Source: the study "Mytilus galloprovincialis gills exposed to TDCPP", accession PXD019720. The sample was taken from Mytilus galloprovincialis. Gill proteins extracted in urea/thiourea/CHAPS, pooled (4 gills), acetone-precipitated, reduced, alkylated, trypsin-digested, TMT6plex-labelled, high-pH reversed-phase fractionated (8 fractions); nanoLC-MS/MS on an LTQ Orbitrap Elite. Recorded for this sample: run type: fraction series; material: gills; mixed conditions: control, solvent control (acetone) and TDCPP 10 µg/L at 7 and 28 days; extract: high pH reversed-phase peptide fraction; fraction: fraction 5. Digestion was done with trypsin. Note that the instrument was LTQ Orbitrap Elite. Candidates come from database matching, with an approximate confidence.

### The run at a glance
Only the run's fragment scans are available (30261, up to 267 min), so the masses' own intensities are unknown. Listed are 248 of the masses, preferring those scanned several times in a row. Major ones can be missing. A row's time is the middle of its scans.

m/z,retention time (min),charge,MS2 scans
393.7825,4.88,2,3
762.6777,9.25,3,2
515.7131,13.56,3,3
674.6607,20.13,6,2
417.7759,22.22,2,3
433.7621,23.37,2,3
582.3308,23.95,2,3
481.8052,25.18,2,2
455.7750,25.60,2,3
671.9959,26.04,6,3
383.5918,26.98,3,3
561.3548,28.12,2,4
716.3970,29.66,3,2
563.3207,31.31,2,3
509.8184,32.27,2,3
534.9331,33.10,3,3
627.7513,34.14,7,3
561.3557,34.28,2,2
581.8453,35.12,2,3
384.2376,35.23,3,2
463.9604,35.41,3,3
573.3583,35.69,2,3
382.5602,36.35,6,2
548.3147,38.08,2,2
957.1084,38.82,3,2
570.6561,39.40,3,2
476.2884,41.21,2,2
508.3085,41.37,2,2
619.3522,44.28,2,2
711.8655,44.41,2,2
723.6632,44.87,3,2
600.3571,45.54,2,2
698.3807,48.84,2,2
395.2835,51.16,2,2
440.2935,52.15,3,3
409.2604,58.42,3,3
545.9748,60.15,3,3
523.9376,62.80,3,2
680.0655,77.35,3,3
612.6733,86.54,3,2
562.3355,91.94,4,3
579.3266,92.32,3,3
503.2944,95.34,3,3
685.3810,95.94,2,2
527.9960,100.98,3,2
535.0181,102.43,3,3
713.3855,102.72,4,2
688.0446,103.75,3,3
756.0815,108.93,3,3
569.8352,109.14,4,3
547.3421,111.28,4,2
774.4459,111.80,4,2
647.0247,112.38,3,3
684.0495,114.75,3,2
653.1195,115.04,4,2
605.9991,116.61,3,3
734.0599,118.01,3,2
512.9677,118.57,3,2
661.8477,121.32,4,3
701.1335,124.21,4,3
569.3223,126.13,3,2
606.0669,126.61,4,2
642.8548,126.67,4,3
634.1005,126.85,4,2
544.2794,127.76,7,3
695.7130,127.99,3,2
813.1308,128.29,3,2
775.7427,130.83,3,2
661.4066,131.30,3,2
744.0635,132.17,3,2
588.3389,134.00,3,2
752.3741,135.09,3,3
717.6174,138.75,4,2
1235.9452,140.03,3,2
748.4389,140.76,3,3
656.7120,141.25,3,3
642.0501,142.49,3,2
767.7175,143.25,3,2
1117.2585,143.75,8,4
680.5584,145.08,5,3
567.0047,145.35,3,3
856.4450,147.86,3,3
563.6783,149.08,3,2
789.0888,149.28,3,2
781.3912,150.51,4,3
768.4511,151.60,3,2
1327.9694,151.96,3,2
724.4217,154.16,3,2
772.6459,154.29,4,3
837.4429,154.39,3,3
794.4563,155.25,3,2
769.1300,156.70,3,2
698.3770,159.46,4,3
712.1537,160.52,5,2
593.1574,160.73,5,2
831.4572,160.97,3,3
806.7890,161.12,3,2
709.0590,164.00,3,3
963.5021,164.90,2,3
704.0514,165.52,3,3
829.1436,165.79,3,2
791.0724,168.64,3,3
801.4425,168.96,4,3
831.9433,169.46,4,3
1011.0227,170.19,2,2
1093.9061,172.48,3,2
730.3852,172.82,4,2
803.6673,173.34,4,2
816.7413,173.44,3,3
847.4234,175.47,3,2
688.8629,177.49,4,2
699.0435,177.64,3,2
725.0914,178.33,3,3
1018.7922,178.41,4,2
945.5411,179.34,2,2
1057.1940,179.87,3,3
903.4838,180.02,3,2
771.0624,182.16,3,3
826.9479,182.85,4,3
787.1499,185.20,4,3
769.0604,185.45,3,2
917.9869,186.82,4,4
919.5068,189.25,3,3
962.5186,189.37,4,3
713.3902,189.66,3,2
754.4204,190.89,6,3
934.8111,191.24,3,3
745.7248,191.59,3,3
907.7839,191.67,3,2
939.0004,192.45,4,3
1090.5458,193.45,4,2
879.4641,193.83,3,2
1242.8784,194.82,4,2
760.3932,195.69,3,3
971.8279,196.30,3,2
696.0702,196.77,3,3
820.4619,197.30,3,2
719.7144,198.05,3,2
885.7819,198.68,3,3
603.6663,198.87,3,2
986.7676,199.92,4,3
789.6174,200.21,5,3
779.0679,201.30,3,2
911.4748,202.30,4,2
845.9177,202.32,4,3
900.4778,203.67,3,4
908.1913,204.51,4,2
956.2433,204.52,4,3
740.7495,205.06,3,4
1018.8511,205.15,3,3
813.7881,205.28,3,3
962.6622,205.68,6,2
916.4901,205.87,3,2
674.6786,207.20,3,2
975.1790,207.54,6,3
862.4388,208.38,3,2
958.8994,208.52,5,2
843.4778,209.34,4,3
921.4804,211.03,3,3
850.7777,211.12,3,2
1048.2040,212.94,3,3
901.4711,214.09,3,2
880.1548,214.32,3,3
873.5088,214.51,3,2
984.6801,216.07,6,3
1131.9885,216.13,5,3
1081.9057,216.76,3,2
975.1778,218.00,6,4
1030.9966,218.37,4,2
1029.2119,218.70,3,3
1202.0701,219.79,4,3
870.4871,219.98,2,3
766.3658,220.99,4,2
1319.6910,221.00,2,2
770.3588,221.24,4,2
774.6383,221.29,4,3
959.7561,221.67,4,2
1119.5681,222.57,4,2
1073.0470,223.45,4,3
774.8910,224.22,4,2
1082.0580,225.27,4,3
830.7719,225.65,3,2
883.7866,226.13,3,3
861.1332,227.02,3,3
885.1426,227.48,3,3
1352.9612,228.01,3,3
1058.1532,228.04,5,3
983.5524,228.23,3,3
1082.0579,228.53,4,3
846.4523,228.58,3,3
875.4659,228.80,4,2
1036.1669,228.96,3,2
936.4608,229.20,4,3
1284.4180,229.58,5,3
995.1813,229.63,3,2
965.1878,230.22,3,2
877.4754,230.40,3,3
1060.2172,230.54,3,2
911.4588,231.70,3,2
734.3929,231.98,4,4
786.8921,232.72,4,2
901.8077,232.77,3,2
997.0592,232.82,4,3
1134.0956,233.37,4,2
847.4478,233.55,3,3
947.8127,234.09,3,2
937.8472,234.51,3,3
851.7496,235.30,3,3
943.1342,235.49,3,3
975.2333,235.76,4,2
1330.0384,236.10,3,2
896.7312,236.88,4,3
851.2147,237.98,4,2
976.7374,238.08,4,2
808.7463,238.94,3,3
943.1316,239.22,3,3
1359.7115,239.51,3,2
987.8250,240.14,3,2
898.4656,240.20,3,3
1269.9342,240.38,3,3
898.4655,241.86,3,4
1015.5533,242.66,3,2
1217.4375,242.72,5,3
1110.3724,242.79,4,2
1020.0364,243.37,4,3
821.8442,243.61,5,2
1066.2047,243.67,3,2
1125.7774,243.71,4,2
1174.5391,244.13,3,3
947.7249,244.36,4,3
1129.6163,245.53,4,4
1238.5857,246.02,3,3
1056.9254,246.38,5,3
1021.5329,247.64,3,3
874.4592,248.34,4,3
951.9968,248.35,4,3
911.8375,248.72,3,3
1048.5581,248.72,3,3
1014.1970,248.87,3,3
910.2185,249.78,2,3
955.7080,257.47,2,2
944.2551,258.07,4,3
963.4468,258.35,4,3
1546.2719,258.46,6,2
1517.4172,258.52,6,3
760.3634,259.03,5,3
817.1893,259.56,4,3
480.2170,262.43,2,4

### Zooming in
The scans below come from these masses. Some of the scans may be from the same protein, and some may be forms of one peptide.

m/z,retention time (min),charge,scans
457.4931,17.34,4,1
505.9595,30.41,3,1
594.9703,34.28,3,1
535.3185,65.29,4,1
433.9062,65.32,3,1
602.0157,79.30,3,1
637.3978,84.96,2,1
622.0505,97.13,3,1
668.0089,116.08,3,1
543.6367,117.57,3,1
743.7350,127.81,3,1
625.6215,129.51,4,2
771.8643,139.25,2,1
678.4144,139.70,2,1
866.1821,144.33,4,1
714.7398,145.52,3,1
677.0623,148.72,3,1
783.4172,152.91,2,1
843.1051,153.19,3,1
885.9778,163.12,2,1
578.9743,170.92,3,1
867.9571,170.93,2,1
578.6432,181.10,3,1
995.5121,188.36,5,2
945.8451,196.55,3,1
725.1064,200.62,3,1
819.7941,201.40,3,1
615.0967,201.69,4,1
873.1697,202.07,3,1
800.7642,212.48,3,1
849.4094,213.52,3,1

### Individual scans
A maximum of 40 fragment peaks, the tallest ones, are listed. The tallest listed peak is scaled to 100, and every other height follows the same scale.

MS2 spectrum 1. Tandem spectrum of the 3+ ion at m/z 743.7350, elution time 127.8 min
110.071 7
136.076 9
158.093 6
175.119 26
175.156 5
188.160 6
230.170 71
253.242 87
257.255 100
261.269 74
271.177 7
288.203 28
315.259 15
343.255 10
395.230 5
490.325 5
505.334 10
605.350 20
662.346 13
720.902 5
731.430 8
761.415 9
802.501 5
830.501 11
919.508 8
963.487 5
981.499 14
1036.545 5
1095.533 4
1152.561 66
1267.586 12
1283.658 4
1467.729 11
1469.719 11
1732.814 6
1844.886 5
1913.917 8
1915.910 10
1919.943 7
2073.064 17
Annotated peaks: 175.119 is y1; 288.203 is y2; 662.346 is y6; 761.415 is y7; 981.499 is y9; 1095.533 is y10; 1152.561 is y11; 1267.586 is y12; 343.255 is b1; 490.325 is b2; 605.350 is b3; 158.093 is y1-NH3; 271.177 is y2-NH3; 963.487 is y9-H2O; 315.259 is a1; 136.076 is imm. Y; 230.170 is whole tag
Best match: [TMT6plex]-IFDK[TMT6plex]DGNGYVSASELR, probability 0.99
Source protein: Sulfhydryl light chain (MGAL_10B078949, A0A8B6DJX5)

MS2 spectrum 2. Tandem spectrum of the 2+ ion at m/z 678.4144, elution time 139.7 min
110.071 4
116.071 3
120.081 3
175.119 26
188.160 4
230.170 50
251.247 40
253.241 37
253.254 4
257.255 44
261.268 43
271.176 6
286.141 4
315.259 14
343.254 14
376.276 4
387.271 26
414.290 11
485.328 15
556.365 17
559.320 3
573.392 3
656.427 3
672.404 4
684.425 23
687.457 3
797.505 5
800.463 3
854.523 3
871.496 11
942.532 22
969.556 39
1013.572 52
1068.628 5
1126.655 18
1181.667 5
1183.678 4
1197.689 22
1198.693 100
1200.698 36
Annotated peaks: 175.119 is y1; 387.271 is y3; 559.320 is y5; 672.404 is y6; 800.463 is y7; 871.496 is y8; 942.532 is y9; 1013.572 is y10; 343.254 is b1; 414.290 is b2; 485.328 is b3; 556.365 is b4; 684.425 is b5; 797.505 is b6; 854.523 is b7; 969.556 is b8; 1068.628 is b9; 271.176 is y2-NH3; 315.259 is a1; 656.427 is a5; 286.141 is int(LGD); 230.170 is whole tag
Best match: [TMT6plex]-IAAAQLGDVLR, probability 0.99
Source protein: Sulfhydryl light chain (MGAL_10B060016, A0A8B6FY03)

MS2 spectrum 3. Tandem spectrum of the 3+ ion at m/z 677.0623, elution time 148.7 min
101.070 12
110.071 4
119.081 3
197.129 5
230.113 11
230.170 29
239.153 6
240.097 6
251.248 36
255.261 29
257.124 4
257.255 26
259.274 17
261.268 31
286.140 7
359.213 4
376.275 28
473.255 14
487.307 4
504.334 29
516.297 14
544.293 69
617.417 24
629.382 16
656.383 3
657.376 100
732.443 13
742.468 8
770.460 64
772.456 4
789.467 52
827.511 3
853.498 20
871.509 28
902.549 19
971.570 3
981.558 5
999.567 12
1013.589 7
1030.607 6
Annotated peaks: 376.275 is y1; 504.334 is y2; 617.417 is y3; 732.443 is y4; 789.467 is y5; 902.549 is y6; 1030.607 is y7; 359.213 is b1; 473.255 is b2; 544.293 is b3; 657.376 is b4; 770.460 is b5; 871.509 is b6; 999.567 is b7; 487.307 is y2-NH3; 1013.589 is y7-NH3; 853.498 is b6-H2O; 981.558 is b7-H2O; 516.297 is a3; 629.382 is a4; 742.468 is a5; 971.570 is a7; 230.113 is int(TQ); 257.124 is int(QQ); 286.140 is int(LGD); 101.070 is imm. Q; 230.170 is whole tag
Best match: [TMT6plex]-ENALLTQQLGDLQK[TMT6plex], probability 0.99
Source protein: Uncharacterized protein (MGAL_10B076897, A0A8B6DI09)

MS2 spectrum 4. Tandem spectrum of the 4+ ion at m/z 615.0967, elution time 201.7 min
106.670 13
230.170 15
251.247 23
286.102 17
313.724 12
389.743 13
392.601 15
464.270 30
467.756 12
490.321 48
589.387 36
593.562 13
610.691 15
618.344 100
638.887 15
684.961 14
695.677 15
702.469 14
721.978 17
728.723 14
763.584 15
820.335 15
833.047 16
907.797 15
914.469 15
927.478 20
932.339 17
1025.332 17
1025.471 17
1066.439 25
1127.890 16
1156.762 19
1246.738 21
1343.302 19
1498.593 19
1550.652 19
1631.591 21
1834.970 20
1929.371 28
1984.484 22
Annotated peaks: 490.321 is y2; 589.387 is y3; 702.469 is y4; 464.270 is b2; 618.344 is b4; 927.478 is b7; 230.170 is whole tag
Best match: [TMT6plex]-SFPGPPDVSESEIALLVNK[TMT6plex], probability 0.90
Source protein: Uncharacterized protein (MGAL_10B048345, A0A8B6EE40)

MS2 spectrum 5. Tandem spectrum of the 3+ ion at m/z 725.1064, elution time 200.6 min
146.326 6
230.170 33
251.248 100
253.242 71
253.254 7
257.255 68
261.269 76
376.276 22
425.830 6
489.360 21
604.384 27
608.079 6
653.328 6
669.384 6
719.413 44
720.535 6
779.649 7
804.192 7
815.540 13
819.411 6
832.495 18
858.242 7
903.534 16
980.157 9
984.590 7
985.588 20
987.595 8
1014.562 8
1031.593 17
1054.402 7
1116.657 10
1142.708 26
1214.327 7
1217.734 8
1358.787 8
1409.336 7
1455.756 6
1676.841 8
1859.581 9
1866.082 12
Annotated peaks: 376.276 is y1; 489.360 is y2; 604.384 is y3; 719.413 is y4; 832.495 is y5; 903.534 is y6; 1031.593 is y7; 1358.787 is y10; 815.540 is b3; 1142.708 is b6; 1014.562 is y7-NH3; 230.170 is whole tag
Best match: [TMT6plex]-IK[TMT6plex]DVIDQAIDDLK[TMT6plex], probability 0.99
Source protein: Adenylate kinase (MGAL_10B025828, A0A8B6CT20)

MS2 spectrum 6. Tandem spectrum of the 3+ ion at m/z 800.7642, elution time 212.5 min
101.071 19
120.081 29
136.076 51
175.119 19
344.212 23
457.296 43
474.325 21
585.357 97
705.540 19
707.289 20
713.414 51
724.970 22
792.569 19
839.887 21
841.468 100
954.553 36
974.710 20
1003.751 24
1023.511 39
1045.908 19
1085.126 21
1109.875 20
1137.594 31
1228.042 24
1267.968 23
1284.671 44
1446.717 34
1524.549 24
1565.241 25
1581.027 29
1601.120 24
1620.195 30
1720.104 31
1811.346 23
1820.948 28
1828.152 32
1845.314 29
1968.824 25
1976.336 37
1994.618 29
Annotated peaks: 175.119 is y1; 1023.511 is y8; 1446.717 is y11; 344.212 is b1; 457.296 is b2; 585.357 is b3; 713.414 is b4; 841.468 is b5; 954.553 is b6; 101.071 is imm. Q; 120.081 is imm. F; 136.076 is imm. Y
Best match: [TMT6plex]-NLQQQIYFLELESNYLR, probability 0.99
Source protein: Uncharacterized protein (MGAL_10B076897, A0A8B6DI09)

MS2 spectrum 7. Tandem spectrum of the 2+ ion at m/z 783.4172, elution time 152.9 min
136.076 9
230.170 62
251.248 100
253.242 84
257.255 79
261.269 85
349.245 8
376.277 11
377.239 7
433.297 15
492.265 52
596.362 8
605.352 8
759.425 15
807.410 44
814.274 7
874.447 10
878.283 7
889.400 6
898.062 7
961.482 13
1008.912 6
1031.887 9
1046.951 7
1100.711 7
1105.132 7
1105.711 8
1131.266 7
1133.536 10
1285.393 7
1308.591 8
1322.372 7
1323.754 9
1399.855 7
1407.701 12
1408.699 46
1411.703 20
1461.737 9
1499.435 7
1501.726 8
Annotated peaks: 376.277 is y1; 433.297 is y2; 596.362 is y3; 759.425 is y4; 874.447 is y5; 961.482 is y6; 377.239 is b1; 492.265 is b2; 605.352 is b3; 807.410 is b5; 1133.536 is b7; 349.245 is a1; 136.076 is imm. Y; 230.170 is whole tag
Best match: [TMT6plex]-FDISDYYGK[TMT6plex], probability 0.99
Source protein: cellulase (MGAL_10B058072, A0A8B6CAT4)

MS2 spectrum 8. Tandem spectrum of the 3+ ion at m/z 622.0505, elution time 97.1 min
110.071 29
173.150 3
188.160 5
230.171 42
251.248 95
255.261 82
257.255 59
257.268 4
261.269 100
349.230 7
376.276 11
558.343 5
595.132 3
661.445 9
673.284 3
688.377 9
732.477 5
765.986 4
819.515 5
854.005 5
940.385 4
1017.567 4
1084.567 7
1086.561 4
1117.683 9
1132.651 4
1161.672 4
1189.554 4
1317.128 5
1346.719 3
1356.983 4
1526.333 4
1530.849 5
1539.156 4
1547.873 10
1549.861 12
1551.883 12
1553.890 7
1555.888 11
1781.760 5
Annotated peaks: 376.276 is y1; 661.445 is y4; 732.477 is y5; 819.515 is y6; 688.377 is b4; 1132.651 is b6; 230.171 is whole tag
Best match: [TMT6plex]-TELDK[TMT6plex]SATALK[TMT6plex], probability 0.90
Source protein: Uncharacterized protein (MGAL_10B076897, A0A8B6DI09)

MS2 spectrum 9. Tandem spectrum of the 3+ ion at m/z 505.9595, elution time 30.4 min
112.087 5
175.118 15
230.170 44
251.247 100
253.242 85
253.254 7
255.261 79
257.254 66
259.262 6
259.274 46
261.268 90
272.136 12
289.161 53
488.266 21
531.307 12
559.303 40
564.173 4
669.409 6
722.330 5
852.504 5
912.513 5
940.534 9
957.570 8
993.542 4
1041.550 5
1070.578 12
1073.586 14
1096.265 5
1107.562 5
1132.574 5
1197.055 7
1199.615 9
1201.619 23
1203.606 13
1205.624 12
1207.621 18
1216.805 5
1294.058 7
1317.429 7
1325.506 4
Annotated peaks: 175.118 is y1; 289.161 is y2; 957.570 is y6; 488.266 is b4; 559.303 is b5; 272.136 is y2-NH3; 940.534 is y6-NH3; 531.307 is a5; 112.087 is imm. R-NH3; 230.170 is whole tag
Best match: [TMT6plex]-SGGGAPVK[TMT6plex]DNR, probability 0.90
Source protein: Uncharacterized protein (MGAL_10B080878, A0A8B6C6B4)

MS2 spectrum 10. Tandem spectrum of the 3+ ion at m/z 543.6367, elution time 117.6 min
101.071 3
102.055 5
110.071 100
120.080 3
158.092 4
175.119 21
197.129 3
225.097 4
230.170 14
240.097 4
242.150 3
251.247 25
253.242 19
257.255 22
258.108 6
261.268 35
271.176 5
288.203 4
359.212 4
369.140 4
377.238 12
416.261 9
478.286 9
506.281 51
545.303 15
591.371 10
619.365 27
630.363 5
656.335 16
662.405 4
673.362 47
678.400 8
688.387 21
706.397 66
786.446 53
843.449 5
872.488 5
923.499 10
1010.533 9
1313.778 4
Annotated peaks: 175.119 is y1; 288.203 is y2; 416.261 is y3; 545.303 is y4; 673.362 is y5; 786.446 is y6; 923.499 is y7; 1010.533 is y8; 377.238 is b1; 506.281 is b2; 619.365 is b3; 706.397 is b4; 843.449 is b5; 158.092 is y1-NH3; 271.176 is y2-NH3; 656.335 is y5-NH3; 688.387 is b4-H2O; 478.286 is a2; 591.371 is a3; 678.400 is a4; 225.097 is int(SH); 240.097 is int(QE-H2O); 242.150 is int(LQ); 258.108 is int(QE); 101.071 is imm. Q; 102.055 is imm. E; 110.071 is imm. H; 120.080 is imm. F; 230.170 is whole tag
Best match: [TMT6plex]-FEISHLQEQLR, probability 0.99
Source protein: Uncharacterized protein (MGAL_10B076897, A0A8B6DI09)

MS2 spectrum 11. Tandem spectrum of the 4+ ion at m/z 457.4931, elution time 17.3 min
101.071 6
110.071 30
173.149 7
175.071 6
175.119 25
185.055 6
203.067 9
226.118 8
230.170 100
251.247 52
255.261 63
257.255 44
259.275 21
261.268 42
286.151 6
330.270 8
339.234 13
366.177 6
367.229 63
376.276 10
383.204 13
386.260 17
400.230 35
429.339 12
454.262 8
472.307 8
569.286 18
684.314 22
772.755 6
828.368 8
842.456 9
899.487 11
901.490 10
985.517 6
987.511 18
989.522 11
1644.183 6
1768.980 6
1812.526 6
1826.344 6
Annotated peaks: 175.119 is y1; 400.230 is y3; 367.229 is b1; 454.262 is b2; 569.286 is b3; 684.314 is b4; 828.368 is b6; 286.151 is y2-NH3; 383.204 is y3-NH3; 339.234 is a1; 101.071 is imm. Q; 110.071 is imm. H; 230.170 is whole tag
Best match: [TMT6plex]-HSDDSGQNK[TMT6plex]PQR, probability 0.99
Source protein: Succinate dehydrogenase assembly factor 4, mitochondrial (MGAL_10B002024, A0A8B6H3P9)

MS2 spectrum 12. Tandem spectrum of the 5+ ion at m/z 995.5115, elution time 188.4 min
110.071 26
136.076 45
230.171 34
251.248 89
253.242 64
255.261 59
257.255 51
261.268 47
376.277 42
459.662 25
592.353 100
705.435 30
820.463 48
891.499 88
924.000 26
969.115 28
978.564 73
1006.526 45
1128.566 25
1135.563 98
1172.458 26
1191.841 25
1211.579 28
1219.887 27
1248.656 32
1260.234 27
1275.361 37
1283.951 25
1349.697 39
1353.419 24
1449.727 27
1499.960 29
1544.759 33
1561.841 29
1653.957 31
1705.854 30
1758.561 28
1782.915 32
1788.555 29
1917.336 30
Annotated peaks: 376.277 is y1; 592.353 is y3; 705.435 is y4; 820.463 is y5; 891.499 is y6; 1006.526 is y7; 1135.563 is y8; 1248.656 is y9; 1349.697 is y10; 978.564 is b4; 110.071 is imm. H; 136.076 is imm. Y; 230.171 is whole tag
Best match: [TMT6plex]-K[TMT6plex]FEDPASGDVNYPAFVQC[Carbamidomethyl]VDK[TMT6plex]EFVGHTLEDADISEK[TMT6plex], probability 0.90
Source protein: Uncharacterized protein (MGAL_10B048345, A0A8B6EE40)

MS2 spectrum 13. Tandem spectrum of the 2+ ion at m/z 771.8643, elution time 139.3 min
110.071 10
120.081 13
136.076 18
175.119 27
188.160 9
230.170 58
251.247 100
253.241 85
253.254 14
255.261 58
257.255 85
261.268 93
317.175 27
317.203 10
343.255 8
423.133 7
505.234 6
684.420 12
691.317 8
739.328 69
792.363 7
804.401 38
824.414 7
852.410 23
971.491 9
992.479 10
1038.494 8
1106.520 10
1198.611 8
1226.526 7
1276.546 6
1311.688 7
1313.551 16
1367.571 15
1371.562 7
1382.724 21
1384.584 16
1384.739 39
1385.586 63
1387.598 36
Annotated peaks: 175.119 is y1; 505.234 is y4; 691.317 is y5; 804.401 is y6; 1226.526 is y9; 317.203 is b1; 739.328 is b4; 852.410 is b5; 1038.494 is b6; 824.414 is a5; 120.081 is imm. F; 230.170 is whole tag
Best match: [TMT6plex]-SFC[Carbamidomethyl]DLWSNER, probability 0.99
Source protein: Uncharacterized protein (MGAL_10B091550, A0A8B6EZJ4)

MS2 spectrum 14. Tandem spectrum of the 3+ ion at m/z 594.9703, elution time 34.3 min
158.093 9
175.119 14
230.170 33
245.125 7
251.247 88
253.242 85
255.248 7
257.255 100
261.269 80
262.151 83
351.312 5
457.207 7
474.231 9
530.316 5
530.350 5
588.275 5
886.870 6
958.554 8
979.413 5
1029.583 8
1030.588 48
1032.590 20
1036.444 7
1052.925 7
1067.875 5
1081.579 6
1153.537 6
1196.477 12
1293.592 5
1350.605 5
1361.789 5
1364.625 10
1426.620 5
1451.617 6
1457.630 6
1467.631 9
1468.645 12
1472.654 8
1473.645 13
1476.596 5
Annotated peaks: 175.119 is y1; 262.151 is y2; 474.231 is y4; 588.275 is y5; 979.413 is y8; 1036.444 is y9; 1196.477 is y10; 1081.579 is b5; 158.093 is y1-NH3; 245.125 is y2-NH3; 457.207 is y4-NH3; 230.170 is whole tag
Best match: [TMT6plex]-K[TMT6plex]C[Carbamidomethyl]GYNNNPDSR, probability 0.99
Source protein: Sulfhydryl light chain (MGAL_10B060016, A0A8B6FY03)

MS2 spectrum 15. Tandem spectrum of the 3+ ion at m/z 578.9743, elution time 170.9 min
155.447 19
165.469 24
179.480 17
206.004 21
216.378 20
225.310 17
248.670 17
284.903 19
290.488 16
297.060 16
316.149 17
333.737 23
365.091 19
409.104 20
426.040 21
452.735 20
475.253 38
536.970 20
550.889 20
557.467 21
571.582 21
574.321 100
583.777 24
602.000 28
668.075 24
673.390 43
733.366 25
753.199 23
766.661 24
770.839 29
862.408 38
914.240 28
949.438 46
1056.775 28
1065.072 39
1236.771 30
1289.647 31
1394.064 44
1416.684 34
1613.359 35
Annotated peaks: 733.366 is y6; 862.408 is y7; 949.438 is y8; 475.253 is b2; 574.321 is b3; 673.390 is b4
Best match: [TMT6plex]-MNVVLSEMAEQVR, probability 0.99
Source protein: Uncharacterized protein (MGAL_10B048345, A0A8B6EE40)

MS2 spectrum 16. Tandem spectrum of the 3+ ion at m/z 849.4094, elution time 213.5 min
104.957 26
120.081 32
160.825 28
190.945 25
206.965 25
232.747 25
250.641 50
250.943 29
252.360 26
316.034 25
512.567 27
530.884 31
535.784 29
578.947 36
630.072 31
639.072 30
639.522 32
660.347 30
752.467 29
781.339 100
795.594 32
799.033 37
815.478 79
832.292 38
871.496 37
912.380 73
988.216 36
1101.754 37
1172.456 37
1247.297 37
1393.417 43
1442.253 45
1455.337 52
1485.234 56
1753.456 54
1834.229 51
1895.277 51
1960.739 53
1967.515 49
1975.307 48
Annotated peaks: 815.478 is y5; 781.339 is b4; 912.380 is b5; 1172.456 is b7; 120.081 is imm. F
Best match: [TMT6plex]-EFC[Carbamidomethyl]DMMENAFNIPNLDK[TMT6plex], probability 0.90
Source protein: Uncharacterized protein (MGAL_10B048345, A0A8B6EE40)

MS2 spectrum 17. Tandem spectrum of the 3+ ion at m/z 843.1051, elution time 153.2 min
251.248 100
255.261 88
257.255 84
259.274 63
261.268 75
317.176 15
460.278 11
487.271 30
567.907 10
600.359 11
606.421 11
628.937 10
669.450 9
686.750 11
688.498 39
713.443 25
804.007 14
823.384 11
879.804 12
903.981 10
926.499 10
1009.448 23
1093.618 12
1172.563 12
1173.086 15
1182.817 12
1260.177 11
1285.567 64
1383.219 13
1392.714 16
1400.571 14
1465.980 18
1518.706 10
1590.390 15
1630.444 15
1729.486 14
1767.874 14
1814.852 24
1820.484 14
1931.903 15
Annotated peaks: 823.384 is y7; 1009.448 is y9; 1285.567 is y11; 1400.571 is y12; 1814.852 is y14; 487.271 is b3; 600.359 is b4; 713.443 is b5
Best match: [TMT6plex]-GAEILGK[TMT6plex]DFEGEWGQYGGR, probability 0.90
Source protein: Myosin VI (MGAL_10B023042, A0A8B6H0Z6)

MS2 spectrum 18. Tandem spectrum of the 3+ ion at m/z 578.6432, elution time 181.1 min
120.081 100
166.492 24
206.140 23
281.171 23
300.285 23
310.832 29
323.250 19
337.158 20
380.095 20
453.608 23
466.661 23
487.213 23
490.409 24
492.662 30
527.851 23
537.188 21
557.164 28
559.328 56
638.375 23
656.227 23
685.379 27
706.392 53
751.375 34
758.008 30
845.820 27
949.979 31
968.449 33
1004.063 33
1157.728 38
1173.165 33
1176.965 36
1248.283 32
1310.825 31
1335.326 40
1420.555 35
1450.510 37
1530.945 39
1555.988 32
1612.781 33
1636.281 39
Annotated peaks: 638.375 is y3; 559.328 is b3; 706.392 is b4; 120.081 is imm. F
Best match: [TMT6plex]-VTEFFQDFDK[TMT6plex], probability 0.35
Source protein: Uncharacterized protein (MGAL_10B048345, A0A8B6EE40), if the peptide is right

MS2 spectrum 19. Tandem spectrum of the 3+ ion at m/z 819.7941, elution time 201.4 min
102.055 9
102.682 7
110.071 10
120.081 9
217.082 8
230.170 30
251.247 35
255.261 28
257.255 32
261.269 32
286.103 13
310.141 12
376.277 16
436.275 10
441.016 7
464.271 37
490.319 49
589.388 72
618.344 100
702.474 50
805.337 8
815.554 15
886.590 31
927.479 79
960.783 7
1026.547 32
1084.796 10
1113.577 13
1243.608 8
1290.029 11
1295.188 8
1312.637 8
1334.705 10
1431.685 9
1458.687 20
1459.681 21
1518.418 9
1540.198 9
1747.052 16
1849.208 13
The same neutral mass as scan 4, in a different charge state and at about the same time. Shared peaks include that scan's b2, b4, b7, y2, y3 and y4.
Annotated peaks: 376.277 is y1; 490.319 is y2; 589.388 is y3; 702.474 is y4; 815.554 is y5; 886.590 is y6; 464.271 is b2; 618.344 is b4; 927.479 is b7; 1026.547 is b8; 1113.577 is b9; 1458.687 is b12; 436.275 is a2; 217.082 is int(SE); 310.141 is int(PPD); 102.055 is imm. E; 120.081 is imm. F; 230.170 is whole tag; 1459.681 is b12+i
Best match: [TMT6plex]-SFPGPPDVSESEIALLVNK[TMT6plex], probability 0.99
Source protein: Uncharacterized protein (MGAL_10B048345, A0A8B6EE40)

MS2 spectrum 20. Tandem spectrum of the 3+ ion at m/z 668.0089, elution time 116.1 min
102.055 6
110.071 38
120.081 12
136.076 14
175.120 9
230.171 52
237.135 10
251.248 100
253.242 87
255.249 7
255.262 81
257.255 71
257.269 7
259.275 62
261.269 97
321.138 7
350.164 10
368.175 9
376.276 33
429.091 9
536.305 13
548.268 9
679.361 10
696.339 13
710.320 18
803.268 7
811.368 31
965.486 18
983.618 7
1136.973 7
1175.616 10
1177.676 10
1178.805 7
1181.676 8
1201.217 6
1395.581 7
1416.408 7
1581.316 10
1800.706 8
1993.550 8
Annotated peaks: 376.276 is y1; 536.305 is y2; 696.339 is y3; 811.368 is y4; 237.135 is b2; 368.175 is b3; 679.361 is b6; 965.486 is b9; 350.164 is b3-H2O; 548.268 is b5-H2O; 110.071 is imm. H; 230.171 is whole tag
Best match: HVMPTLTQGLIDC[Carbamidomethyl]C[Carbamidomethyl]K[TMT6plex], probability 0.99
Source protein: Adenylate kinase (MGAL_10B025828, A0A8B6CT20)

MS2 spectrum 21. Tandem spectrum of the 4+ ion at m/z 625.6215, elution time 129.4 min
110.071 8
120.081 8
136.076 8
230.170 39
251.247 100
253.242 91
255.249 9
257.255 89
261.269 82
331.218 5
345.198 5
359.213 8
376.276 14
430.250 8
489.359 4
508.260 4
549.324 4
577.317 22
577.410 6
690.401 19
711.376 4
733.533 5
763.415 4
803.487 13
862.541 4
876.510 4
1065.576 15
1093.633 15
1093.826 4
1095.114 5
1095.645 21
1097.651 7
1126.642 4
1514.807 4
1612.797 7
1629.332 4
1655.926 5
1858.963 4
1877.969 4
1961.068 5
Annotated peaks: 376.276 is y1; 733.533 is y2; 359.213 is b1; 430.250 is b2; 577.317 is b3; 690.401 is b4; 803.487 is b5; 1065.576 is b7; 331.218 is a1; 549.324 is a3; 120.081 is imm. F; 230.170 is whole tag
Best match: [TMT6plex]-EAFIIFDK[TMT6plex]DNDK[TMT6plex]K[TMT6plex], probability 0.99
Source protein: Sulfhydryl light chain (MGAL_10B078949, A0A8B6DJX5)

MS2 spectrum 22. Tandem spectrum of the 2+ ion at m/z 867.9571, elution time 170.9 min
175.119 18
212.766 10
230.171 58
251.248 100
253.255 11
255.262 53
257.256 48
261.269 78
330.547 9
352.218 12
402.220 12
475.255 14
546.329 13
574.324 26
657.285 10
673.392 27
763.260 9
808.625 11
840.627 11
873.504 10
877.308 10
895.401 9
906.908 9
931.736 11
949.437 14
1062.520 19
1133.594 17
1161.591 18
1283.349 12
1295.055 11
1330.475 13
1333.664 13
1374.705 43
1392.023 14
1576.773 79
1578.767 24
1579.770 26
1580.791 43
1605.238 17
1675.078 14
The same neutral mass as scan 15, in a different charge state and at about the same time. Shared peaks include scan 15's b2, b3, b4 and y8.
Annotated peaks: 175.119 is y1; 949.437 is y8; 1062.520 is y9; 1161.591 is y10; 1374.705 is y12; 475.255 is b2; 574.324 is b3; 673.392 is b4; 873.504 is b6; 1133.594 is b8; 1333.664 is b10; 546.329 is a3; 230.171 is whole tag
Best match: [TMT6plex]-MNVVLSEMAEQVR, probability 0.99
Source protein: Uncharacterized protein (MGAL_10B048345, A0A8B6EE40)

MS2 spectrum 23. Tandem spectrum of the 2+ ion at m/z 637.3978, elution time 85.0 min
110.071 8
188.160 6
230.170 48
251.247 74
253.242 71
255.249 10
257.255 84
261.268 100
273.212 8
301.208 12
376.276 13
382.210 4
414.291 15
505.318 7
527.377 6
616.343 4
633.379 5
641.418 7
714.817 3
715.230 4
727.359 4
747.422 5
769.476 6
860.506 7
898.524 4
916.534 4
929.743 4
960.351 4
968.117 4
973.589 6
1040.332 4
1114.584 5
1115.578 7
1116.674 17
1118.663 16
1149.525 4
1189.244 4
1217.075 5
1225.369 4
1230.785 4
Annotated peaks: 376.276 is y1; 505.318 is y2; 633.379 is y3; 747.422 is y4; 860.506 is y5; 973.589 is y6; 301.208 is b1; 414.291 is b2; 527.377 is b3; 641.418 is b4; 769.476 is b5; 898.524 is b6; 273.212 is a1; 230.170 is whole tag
Best match: [TMT6plex]-ALLNQEK[TMT6plex], probability 0.50; or [TMT6plex]-AILNQEK[TMT6plex], probability 0.50
The sequence fits with Ile and with Leu.
Source protein: Serine/threonine-protein kinase 31 (MGAL_10B047046, A0A8B6G0S5)

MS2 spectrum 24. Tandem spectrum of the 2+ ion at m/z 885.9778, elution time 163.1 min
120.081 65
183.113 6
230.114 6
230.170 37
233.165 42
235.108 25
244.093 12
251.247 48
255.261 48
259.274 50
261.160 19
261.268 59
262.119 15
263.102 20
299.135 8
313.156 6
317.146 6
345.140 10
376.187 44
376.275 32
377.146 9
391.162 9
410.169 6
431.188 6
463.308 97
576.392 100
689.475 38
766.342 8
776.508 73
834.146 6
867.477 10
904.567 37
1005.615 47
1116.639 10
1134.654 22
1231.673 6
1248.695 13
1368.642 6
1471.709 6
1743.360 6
Annotated peaks: 376.275 is y1; 463.308 is y2; 576.392 is y3; 689.475 is y4; 776.508 is y5; 904.567 is y6; 1005.615 is y7; 1134.654 is y8; 1248.695 is y9; 261.160 is b2; 376.187 is b3; 766.342 is b6; 1116.639 is y8-H2O; 1231.673 is y9-NH3; 233.165 is a2; 230.114 is int(TQ); 235.108 is int(FD-CO); 244.093 is int(NE); 262.119 is int(FN); 263.102 is int(FD); 299.135 is int(TQS-H2O); 317.146 is int(TQS); 345.140 is int(NET); 377.146 is int(DFN); 391.162 is int(FNE); 410.169 is int(FDF); 120.081 is imm. F; 230.170 is whole tag
Best match: LFDFNETQSIISK[TMT6plex], probability 0.99
Source protein: Sulfhydryl light chain (MGAL_10B078949, A0A8B6DJX5)

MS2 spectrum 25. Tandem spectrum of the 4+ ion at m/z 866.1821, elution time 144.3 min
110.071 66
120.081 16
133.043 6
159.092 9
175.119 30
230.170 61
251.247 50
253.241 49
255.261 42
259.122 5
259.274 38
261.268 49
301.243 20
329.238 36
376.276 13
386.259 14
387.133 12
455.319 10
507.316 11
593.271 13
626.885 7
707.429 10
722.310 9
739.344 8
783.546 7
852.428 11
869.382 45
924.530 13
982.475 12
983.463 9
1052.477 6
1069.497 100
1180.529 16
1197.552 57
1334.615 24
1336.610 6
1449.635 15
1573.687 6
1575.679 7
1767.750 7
Annotated peaks: 175.119 is y1; 593.271 is y5; 722.310 is y6; 869.382 is y7; 982.475 is y8; 1069.497 is y9; 1197.552 is y10; 1334.615 is y11; 1449.635 is y12; 329.238 is b1; 783.546 is b3; 626.885 is b8(2+); 1052.477 is y9-NH3; 1180.529 is y10-NH3; 301.243 is a1; 455.319 is int(PK[TMT6plex]); 110.071 is imm. H; 120.081 is imm. F; 159.092 is imm. W; 230.170 is whole tag
Best match: [TMT6plex]-VPK[TMT6plex]PGTVDWEQSTEDHQSIFEATMDR, probability 0.90
Source protein: Uncharacterized protein (MGAL_10B048345, A0A8B6EE40)

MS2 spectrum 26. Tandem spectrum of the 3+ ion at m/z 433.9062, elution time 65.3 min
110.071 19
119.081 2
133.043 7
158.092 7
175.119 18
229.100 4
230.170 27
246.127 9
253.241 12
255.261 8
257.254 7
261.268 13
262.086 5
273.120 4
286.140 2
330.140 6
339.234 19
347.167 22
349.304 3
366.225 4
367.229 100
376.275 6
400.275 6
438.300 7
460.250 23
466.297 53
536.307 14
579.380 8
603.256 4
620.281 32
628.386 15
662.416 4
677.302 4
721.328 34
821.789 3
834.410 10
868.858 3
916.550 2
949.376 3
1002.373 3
Annotated peaks: 175.119 is y1; 347.167 is y3; 460.250 is y4; 620.281 is y5; 721.328 is y6; 834.410 is y7; 367.229 is b1; 466.297 is b2; 579.380 is b3; 158.092 is y1-NH3; 273.120 is y2-NH3; 330.140 is y3-NH3; 603.256 is y5-NH3; 662.416 is b4-H2O; 339.234 is a1; 438.300 is a2; 262.086 is int(TC[Carbamidomethyl]); 286.140 is int(LGD); 110.071 is imm. H; 133.043 is imm. C(cam); 230.170 is whole tag
Best match: [TMT6plex]-HVLTC[Carbamidomethyl]LGDR, probability 0.99
Source protein: Sulfhydryl light chain (MGAL_10B060016, A0A8B6FY03)

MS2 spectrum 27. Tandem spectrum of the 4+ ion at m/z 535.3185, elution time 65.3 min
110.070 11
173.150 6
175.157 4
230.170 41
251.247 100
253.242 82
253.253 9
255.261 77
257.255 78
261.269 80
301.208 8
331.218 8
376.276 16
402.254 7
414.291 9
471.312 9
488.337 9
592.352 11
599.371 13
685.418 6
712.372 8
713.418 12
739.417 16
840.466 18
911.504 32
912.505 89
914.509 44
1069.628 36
Annotated peaks: 376.276 is y1; 301.208 is b1; 414.291 is b2; 471.312 is b3; 599.371 is b4; 713.418 is b5; 685.418 is a5; 1069.628 is prec(2+); 110.070 is imm. H; 230.170 is whole tag
Best match: [TMT6plex]-ALGQNPTEHEVK[TMT6plex]K[TMT6plex], probability 0.90
Source protein: Sulfhydryl light chain (MGAL_10B060016, A0A8B6FY03)

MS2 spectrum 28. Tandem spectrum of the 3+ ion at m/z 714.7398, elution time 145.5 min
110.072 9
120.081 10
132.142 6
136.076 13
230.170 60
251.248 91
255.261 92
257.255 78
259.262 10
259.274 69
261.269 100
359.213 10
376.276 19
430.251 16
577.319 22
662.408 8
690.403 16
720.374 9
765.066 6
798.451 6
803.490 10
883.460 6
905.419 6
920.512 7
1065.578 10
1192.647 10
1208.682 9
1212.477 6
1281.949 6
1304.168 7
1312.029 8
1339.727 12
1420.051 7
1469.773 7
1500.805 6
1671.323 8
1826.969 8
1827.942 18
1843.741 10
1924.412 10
Against scan 21, this peptide measures about 357.26 Da lighter. Recurring here: that scan's b1, b2, b3, b4, b5, b7 and y1.
Annotated peaks: 376.276 is y1; 720.374 is y4; 1339.727 is y7; 359.213 is b1; 430.251 is b2; 577.319 is b3; 690.403 is b4; 803.490 is b5; 1065.578 is b7; 662.408 is a4; 120.081 is imm. F; 230.170 is whole tag
Best match: [TMT6plex]-EAFIIFDK[TMT6plex]DNDK[TMT6plex], probability 0.99
Source protein: Sulfhydryl light chain (MGAL_10B078949, A0A8B6DJX5)

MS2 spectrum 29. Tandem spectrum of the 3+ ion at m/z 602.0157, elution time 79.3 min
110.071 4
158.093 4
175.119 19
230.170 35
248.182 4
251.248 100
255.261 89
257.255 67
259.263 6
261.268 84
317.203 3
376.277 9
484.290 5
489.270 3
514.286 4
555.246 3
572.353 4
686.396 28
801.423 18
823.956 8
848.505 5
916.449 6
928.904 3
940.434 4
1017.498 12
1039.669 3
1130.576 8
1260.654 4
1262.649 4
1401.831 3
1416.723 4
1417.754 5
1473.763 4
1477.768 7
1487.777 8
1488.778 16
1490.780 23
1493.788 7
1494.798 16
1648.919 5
Annotated peaks: 175.119 is y1; 572.353 is y5; 686.396 is y6; 801.423 is y7; 916.449 is y8; 1017.498 is y9; 1130.576 is y10; 317.203 is b1; 158.093 is y1-NH3; 484.290 is y4-NH3; 230.170 is whole tag
Best match: [TMT6plex]-SK[TMT6plex]LTDDNANLVR, probability 0.99
Source protein: Uncharacterized protein (MGAL_10B076897, A0A8B6DI09)

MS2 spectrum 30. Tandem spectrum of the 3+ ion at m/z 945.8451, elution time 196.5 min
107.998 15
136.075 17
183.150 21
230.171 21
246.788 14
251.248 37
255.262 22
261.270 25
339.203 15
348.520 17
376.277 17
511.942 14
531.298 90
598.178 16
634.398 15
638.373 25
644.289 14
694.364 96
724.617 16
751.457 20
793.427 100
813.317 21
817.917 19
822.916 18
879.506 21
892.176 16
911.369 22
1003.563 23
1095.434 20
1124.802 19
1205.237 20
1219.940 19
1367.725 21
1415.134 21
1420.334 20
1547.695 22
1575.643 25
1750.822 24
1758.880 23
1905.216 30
Annotated peaks: 376.277 is y1; 638.373 is y3; 751.457 is y4; 879.506 is y5; 531.298 is b3; 694.364 is b4; 793.427 is b5; 1003.563 is b7; 339.203 is int(PLQ); 136.075 is imm. Y; 230.171 is whole tag
Best match: [TMT6plex]-SVDYVPLQPTSDPTLNQIFDK[TMT6plex], probability 0.90
Source protein: Uncharacterized protein (MGAL_10B048345, A0A8B6EE40)

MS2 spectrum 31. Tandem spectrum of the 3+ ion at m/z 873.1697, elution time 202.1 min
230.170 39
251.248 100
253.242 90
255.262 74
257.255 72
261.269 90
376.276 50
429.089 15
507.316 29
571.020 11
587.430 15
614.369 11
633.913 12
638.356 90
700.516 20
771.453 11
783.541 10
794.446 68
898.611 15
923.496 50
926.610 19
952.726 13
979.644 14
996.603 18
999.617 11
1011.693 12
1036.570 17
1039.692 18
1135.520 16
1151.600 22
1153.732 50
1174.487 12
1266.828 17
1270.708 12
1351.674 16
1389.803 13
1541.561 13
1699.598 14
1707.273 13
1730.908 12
Annotated peaks: 376.276 is y1; 507.316 is y2; 638.356 is y3; 794.446 is y5; 923.496 is y6; 1036.570 is y7; 1151.600 is y8; 1351.674 is y10; 587.430 is b1; 700.516 is b2; 926.610 is b4; 1039.692 is b5; 1153.732 is b6; 1266.828 is b7; 633.913 is b7(2+); 898.611 is a4; 1011.693 is a5; 230.170 is whole tag
Best match: [TMT6plex]-K[TMT6plex]LPELNIAEDLEGVMMK[TMT6plex], probability 0.99
Source protein: Uncharacterized protein (MGAL_10B048345, A0A8B6EE40)

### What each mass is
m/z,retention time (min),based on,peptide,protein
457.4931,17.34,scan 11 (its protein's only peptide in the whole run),[TMT6plex]-HSDDSGQNK[TMT6plex]PQR,"Succinate dehydrogenase assembly factor 4, mitochondrial (A0A8B6H3P9) (rests on one peptide)"
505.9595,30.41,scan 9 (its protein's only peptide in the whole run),[TMT6plex]-SGGGAPVK[TMT6plex]DNR,Uncharacterized protein (A0A8B6C6B4) (rests on one peptide)
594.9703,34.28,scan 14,[TMT6plex]-K[TMT6plex]C[Carbamidomethyl]GYNNNPDSR,Sulfhydryl light chain (A0A8B6FY03)
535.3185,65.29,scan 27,[TMT6plex]-ALGQNPTEHEVK[TMT6plex]K[TMT6plex],Sulfhydryl light chain (A0A8B6FY03)
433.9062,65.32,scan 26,[TMT6plex]-HVLTC[Carbamidomethyl]LGDR,Sulfhydryl light chain (A0A8B6FY03)
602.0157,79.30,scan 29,[TMT6plex]-SK[TMT6plex]LTDDNANLVR,Uncharacterized protein (A0A8B6DI09)
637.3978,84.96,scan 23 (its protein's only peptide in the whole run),[TMT6plex]-ALLNQEK[TMT6plex] (I or L uncertain),Serine/threonine-protein kinase 31 (A0A8B6G0S5) (rests on one peptide)
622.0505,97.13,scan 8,[TMT6plex]-TELDK[TMT6plex]SATALK[TMT6plex],Uncharacterized protein (A0A8B6DI09)
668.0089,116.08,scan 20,HVMPTLTQGLIDC[Carbamidomethyl]C[Carbamidomethyl]K[TMT6plex],Adenylate kinase (A0A8B6CT20)
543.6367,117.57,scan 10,[TMT6plex]-FEISHLQEQLR,Uncharacterized protein (A0A8B6DI09)
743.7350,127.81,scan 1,[TMT6plex]-IFDK[TMT6plex]DGNGYVSASELR,Sulfhydryl light chain (A0A8B6DJX5)
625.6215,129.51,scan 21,[TMT6plex]-EAFIIFDK[TMT6plex]DNDK[TMT6plex]K[TMT6plex],Sulfhydryl light chain (A0A8B6DJX5)
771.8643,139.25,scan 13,[TMT6plex]-SFC[Carbamidomethyl]DLWSNER,Uncharacterized protein (A0A8B6EZJ4)
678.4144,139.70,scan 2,[TMT6plex]-IAAAQLGDVLR,Sulfhydryl light chain (A0A8B6FY03)
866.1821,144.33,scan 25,[TMT6plex]-VPK[TMT6plex]PGTVDWEQSTEDHQSIFEATMDR,Uncharacterized protein (A0A8B6EE40)
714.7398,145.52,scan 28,[TMT6plex]-EAFIIFDK[TMT6plex]DNDK[TMT6plex],Sulfhydryl light chain (A0A8B6DJX5)
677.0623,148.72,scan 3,[TMT6plex]-ENALLTQQLGDLQK[TMT6plex],Uncharacterized protein (A0A8B6DI09)
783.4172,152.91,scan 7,[TMT6plex]-FDISDYYGK[TMT6plex],cellulase (A0A8B6CAT4)
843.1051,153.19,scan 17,[TMT6plex]-GAEILGK[TMT6plex]DFEGEWGQYGGR,Myosin VI (A0A8B6H0Z6)
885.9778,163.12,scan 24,LFDFNETQSIISK[TMT6plex],Sulfhydryl light chain (A0A8B6DJX5)
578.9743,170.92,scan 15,[TMT6plex]-MNVVLSEMAEQVR,Uncharacterized protein (A0A8B6EE40)
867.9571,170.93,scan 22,[TMT6plex]-MNVVLSEMAEQVR,Uncharacterized protein (A0A8B6EE40)
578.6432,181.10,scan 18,[TMT6plex]-VTEFFQDFDK[TMT6plex] (only a guess),"Uncharacterized protein (A0A8B6EE40), if the peptide is right"
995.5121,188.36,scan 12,[TMT6plex]-K[TMT6plex]FEDPASGDVNYPAFVQC[Carbamidomethyl]VDK[TMT6plex]EFVGHTLEDADISEK[TMT6plex],Uncharacterized protein (A0A8B6EE40)
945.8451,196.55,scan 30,[TMT6plex]-SVDYVPLQPTSDPTLNQIFDK[TMT6plex],Uncharacterized protein (A0A8B6EE40)
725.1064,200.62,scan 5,[TMT6plex]-IK[TMT6plex]DVIDQAIDDLK[TMT6plex],Adenylate kinase (A0A8B6CT20)
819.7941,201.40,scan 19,[TMT6plex]-SFPGPPDVSESEIALLVNK[TMT6plex],Uncharacterized protein (A0A8B6EE40)
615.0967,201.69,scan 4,[TMT6plex]-SFPGPPDVSESEIALLVNK[TMT6plex],Uncharacterized protein (A0A8B6EE40)
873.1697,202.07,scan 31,[TMT6plex]-K[TMT6plex]LPELNIAEDLEGVMMK[TMT6plex],Uncharacterized protein (A0A8B6EE40)
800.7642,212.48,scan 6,[TMT6plex]-NLQQQIYFLELESNYLR,Uncharacterized protein (A0A8B6DI09)
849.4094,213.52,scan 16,[TMT6plex]-EFC[Carbamidomethyl]DMMENAFNIPNLDK[TMT6plex],Uncharacterized protein (A0A8B6EE40)

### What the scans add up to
- Scans 1, 21, 24 and 28: 4 peptides of Sulfhydryl light chain (MGAL_10B078949, A0A8B6DJX5). These scans cover residues 14-26, 63-75 and 92-107 of its 150 residues.
- Scans 2, 14, 26 and 27: 4 peptides of Sulfhydryl light chain (MGAL_10B060016, A0A8B6FY03). These scans cover residues 28-61 and 108-116 of its 148 residues.
- Scans 3, 6, 8, 10 and 29: 5 peptides of Uncharacterized protein (MGAL_10B076897, A0A8B6DI09). These scans cover residues 124-140, 243-253, 348-373 and 408-418 of its 556 residues.
- Scans 4, 12, 15, 16, 19, 22, 25, 30 and 31: 7 peptides of Uncharacterized protein (MGAL_10B048345, A0A8B6EE40). These scans cover residues 362-380, 419-439, 508-524, 553-565, 615-650, 780-805 and 900-916 of its 1121 residues. Scan 18 may belong here too.
- Scans 5 and 20: 2 peptides of Adenylate kinase (MGAL_10B025828, A0A8B6CT20). These scans cover residues 388-400 and 676-690 of its 712 residues.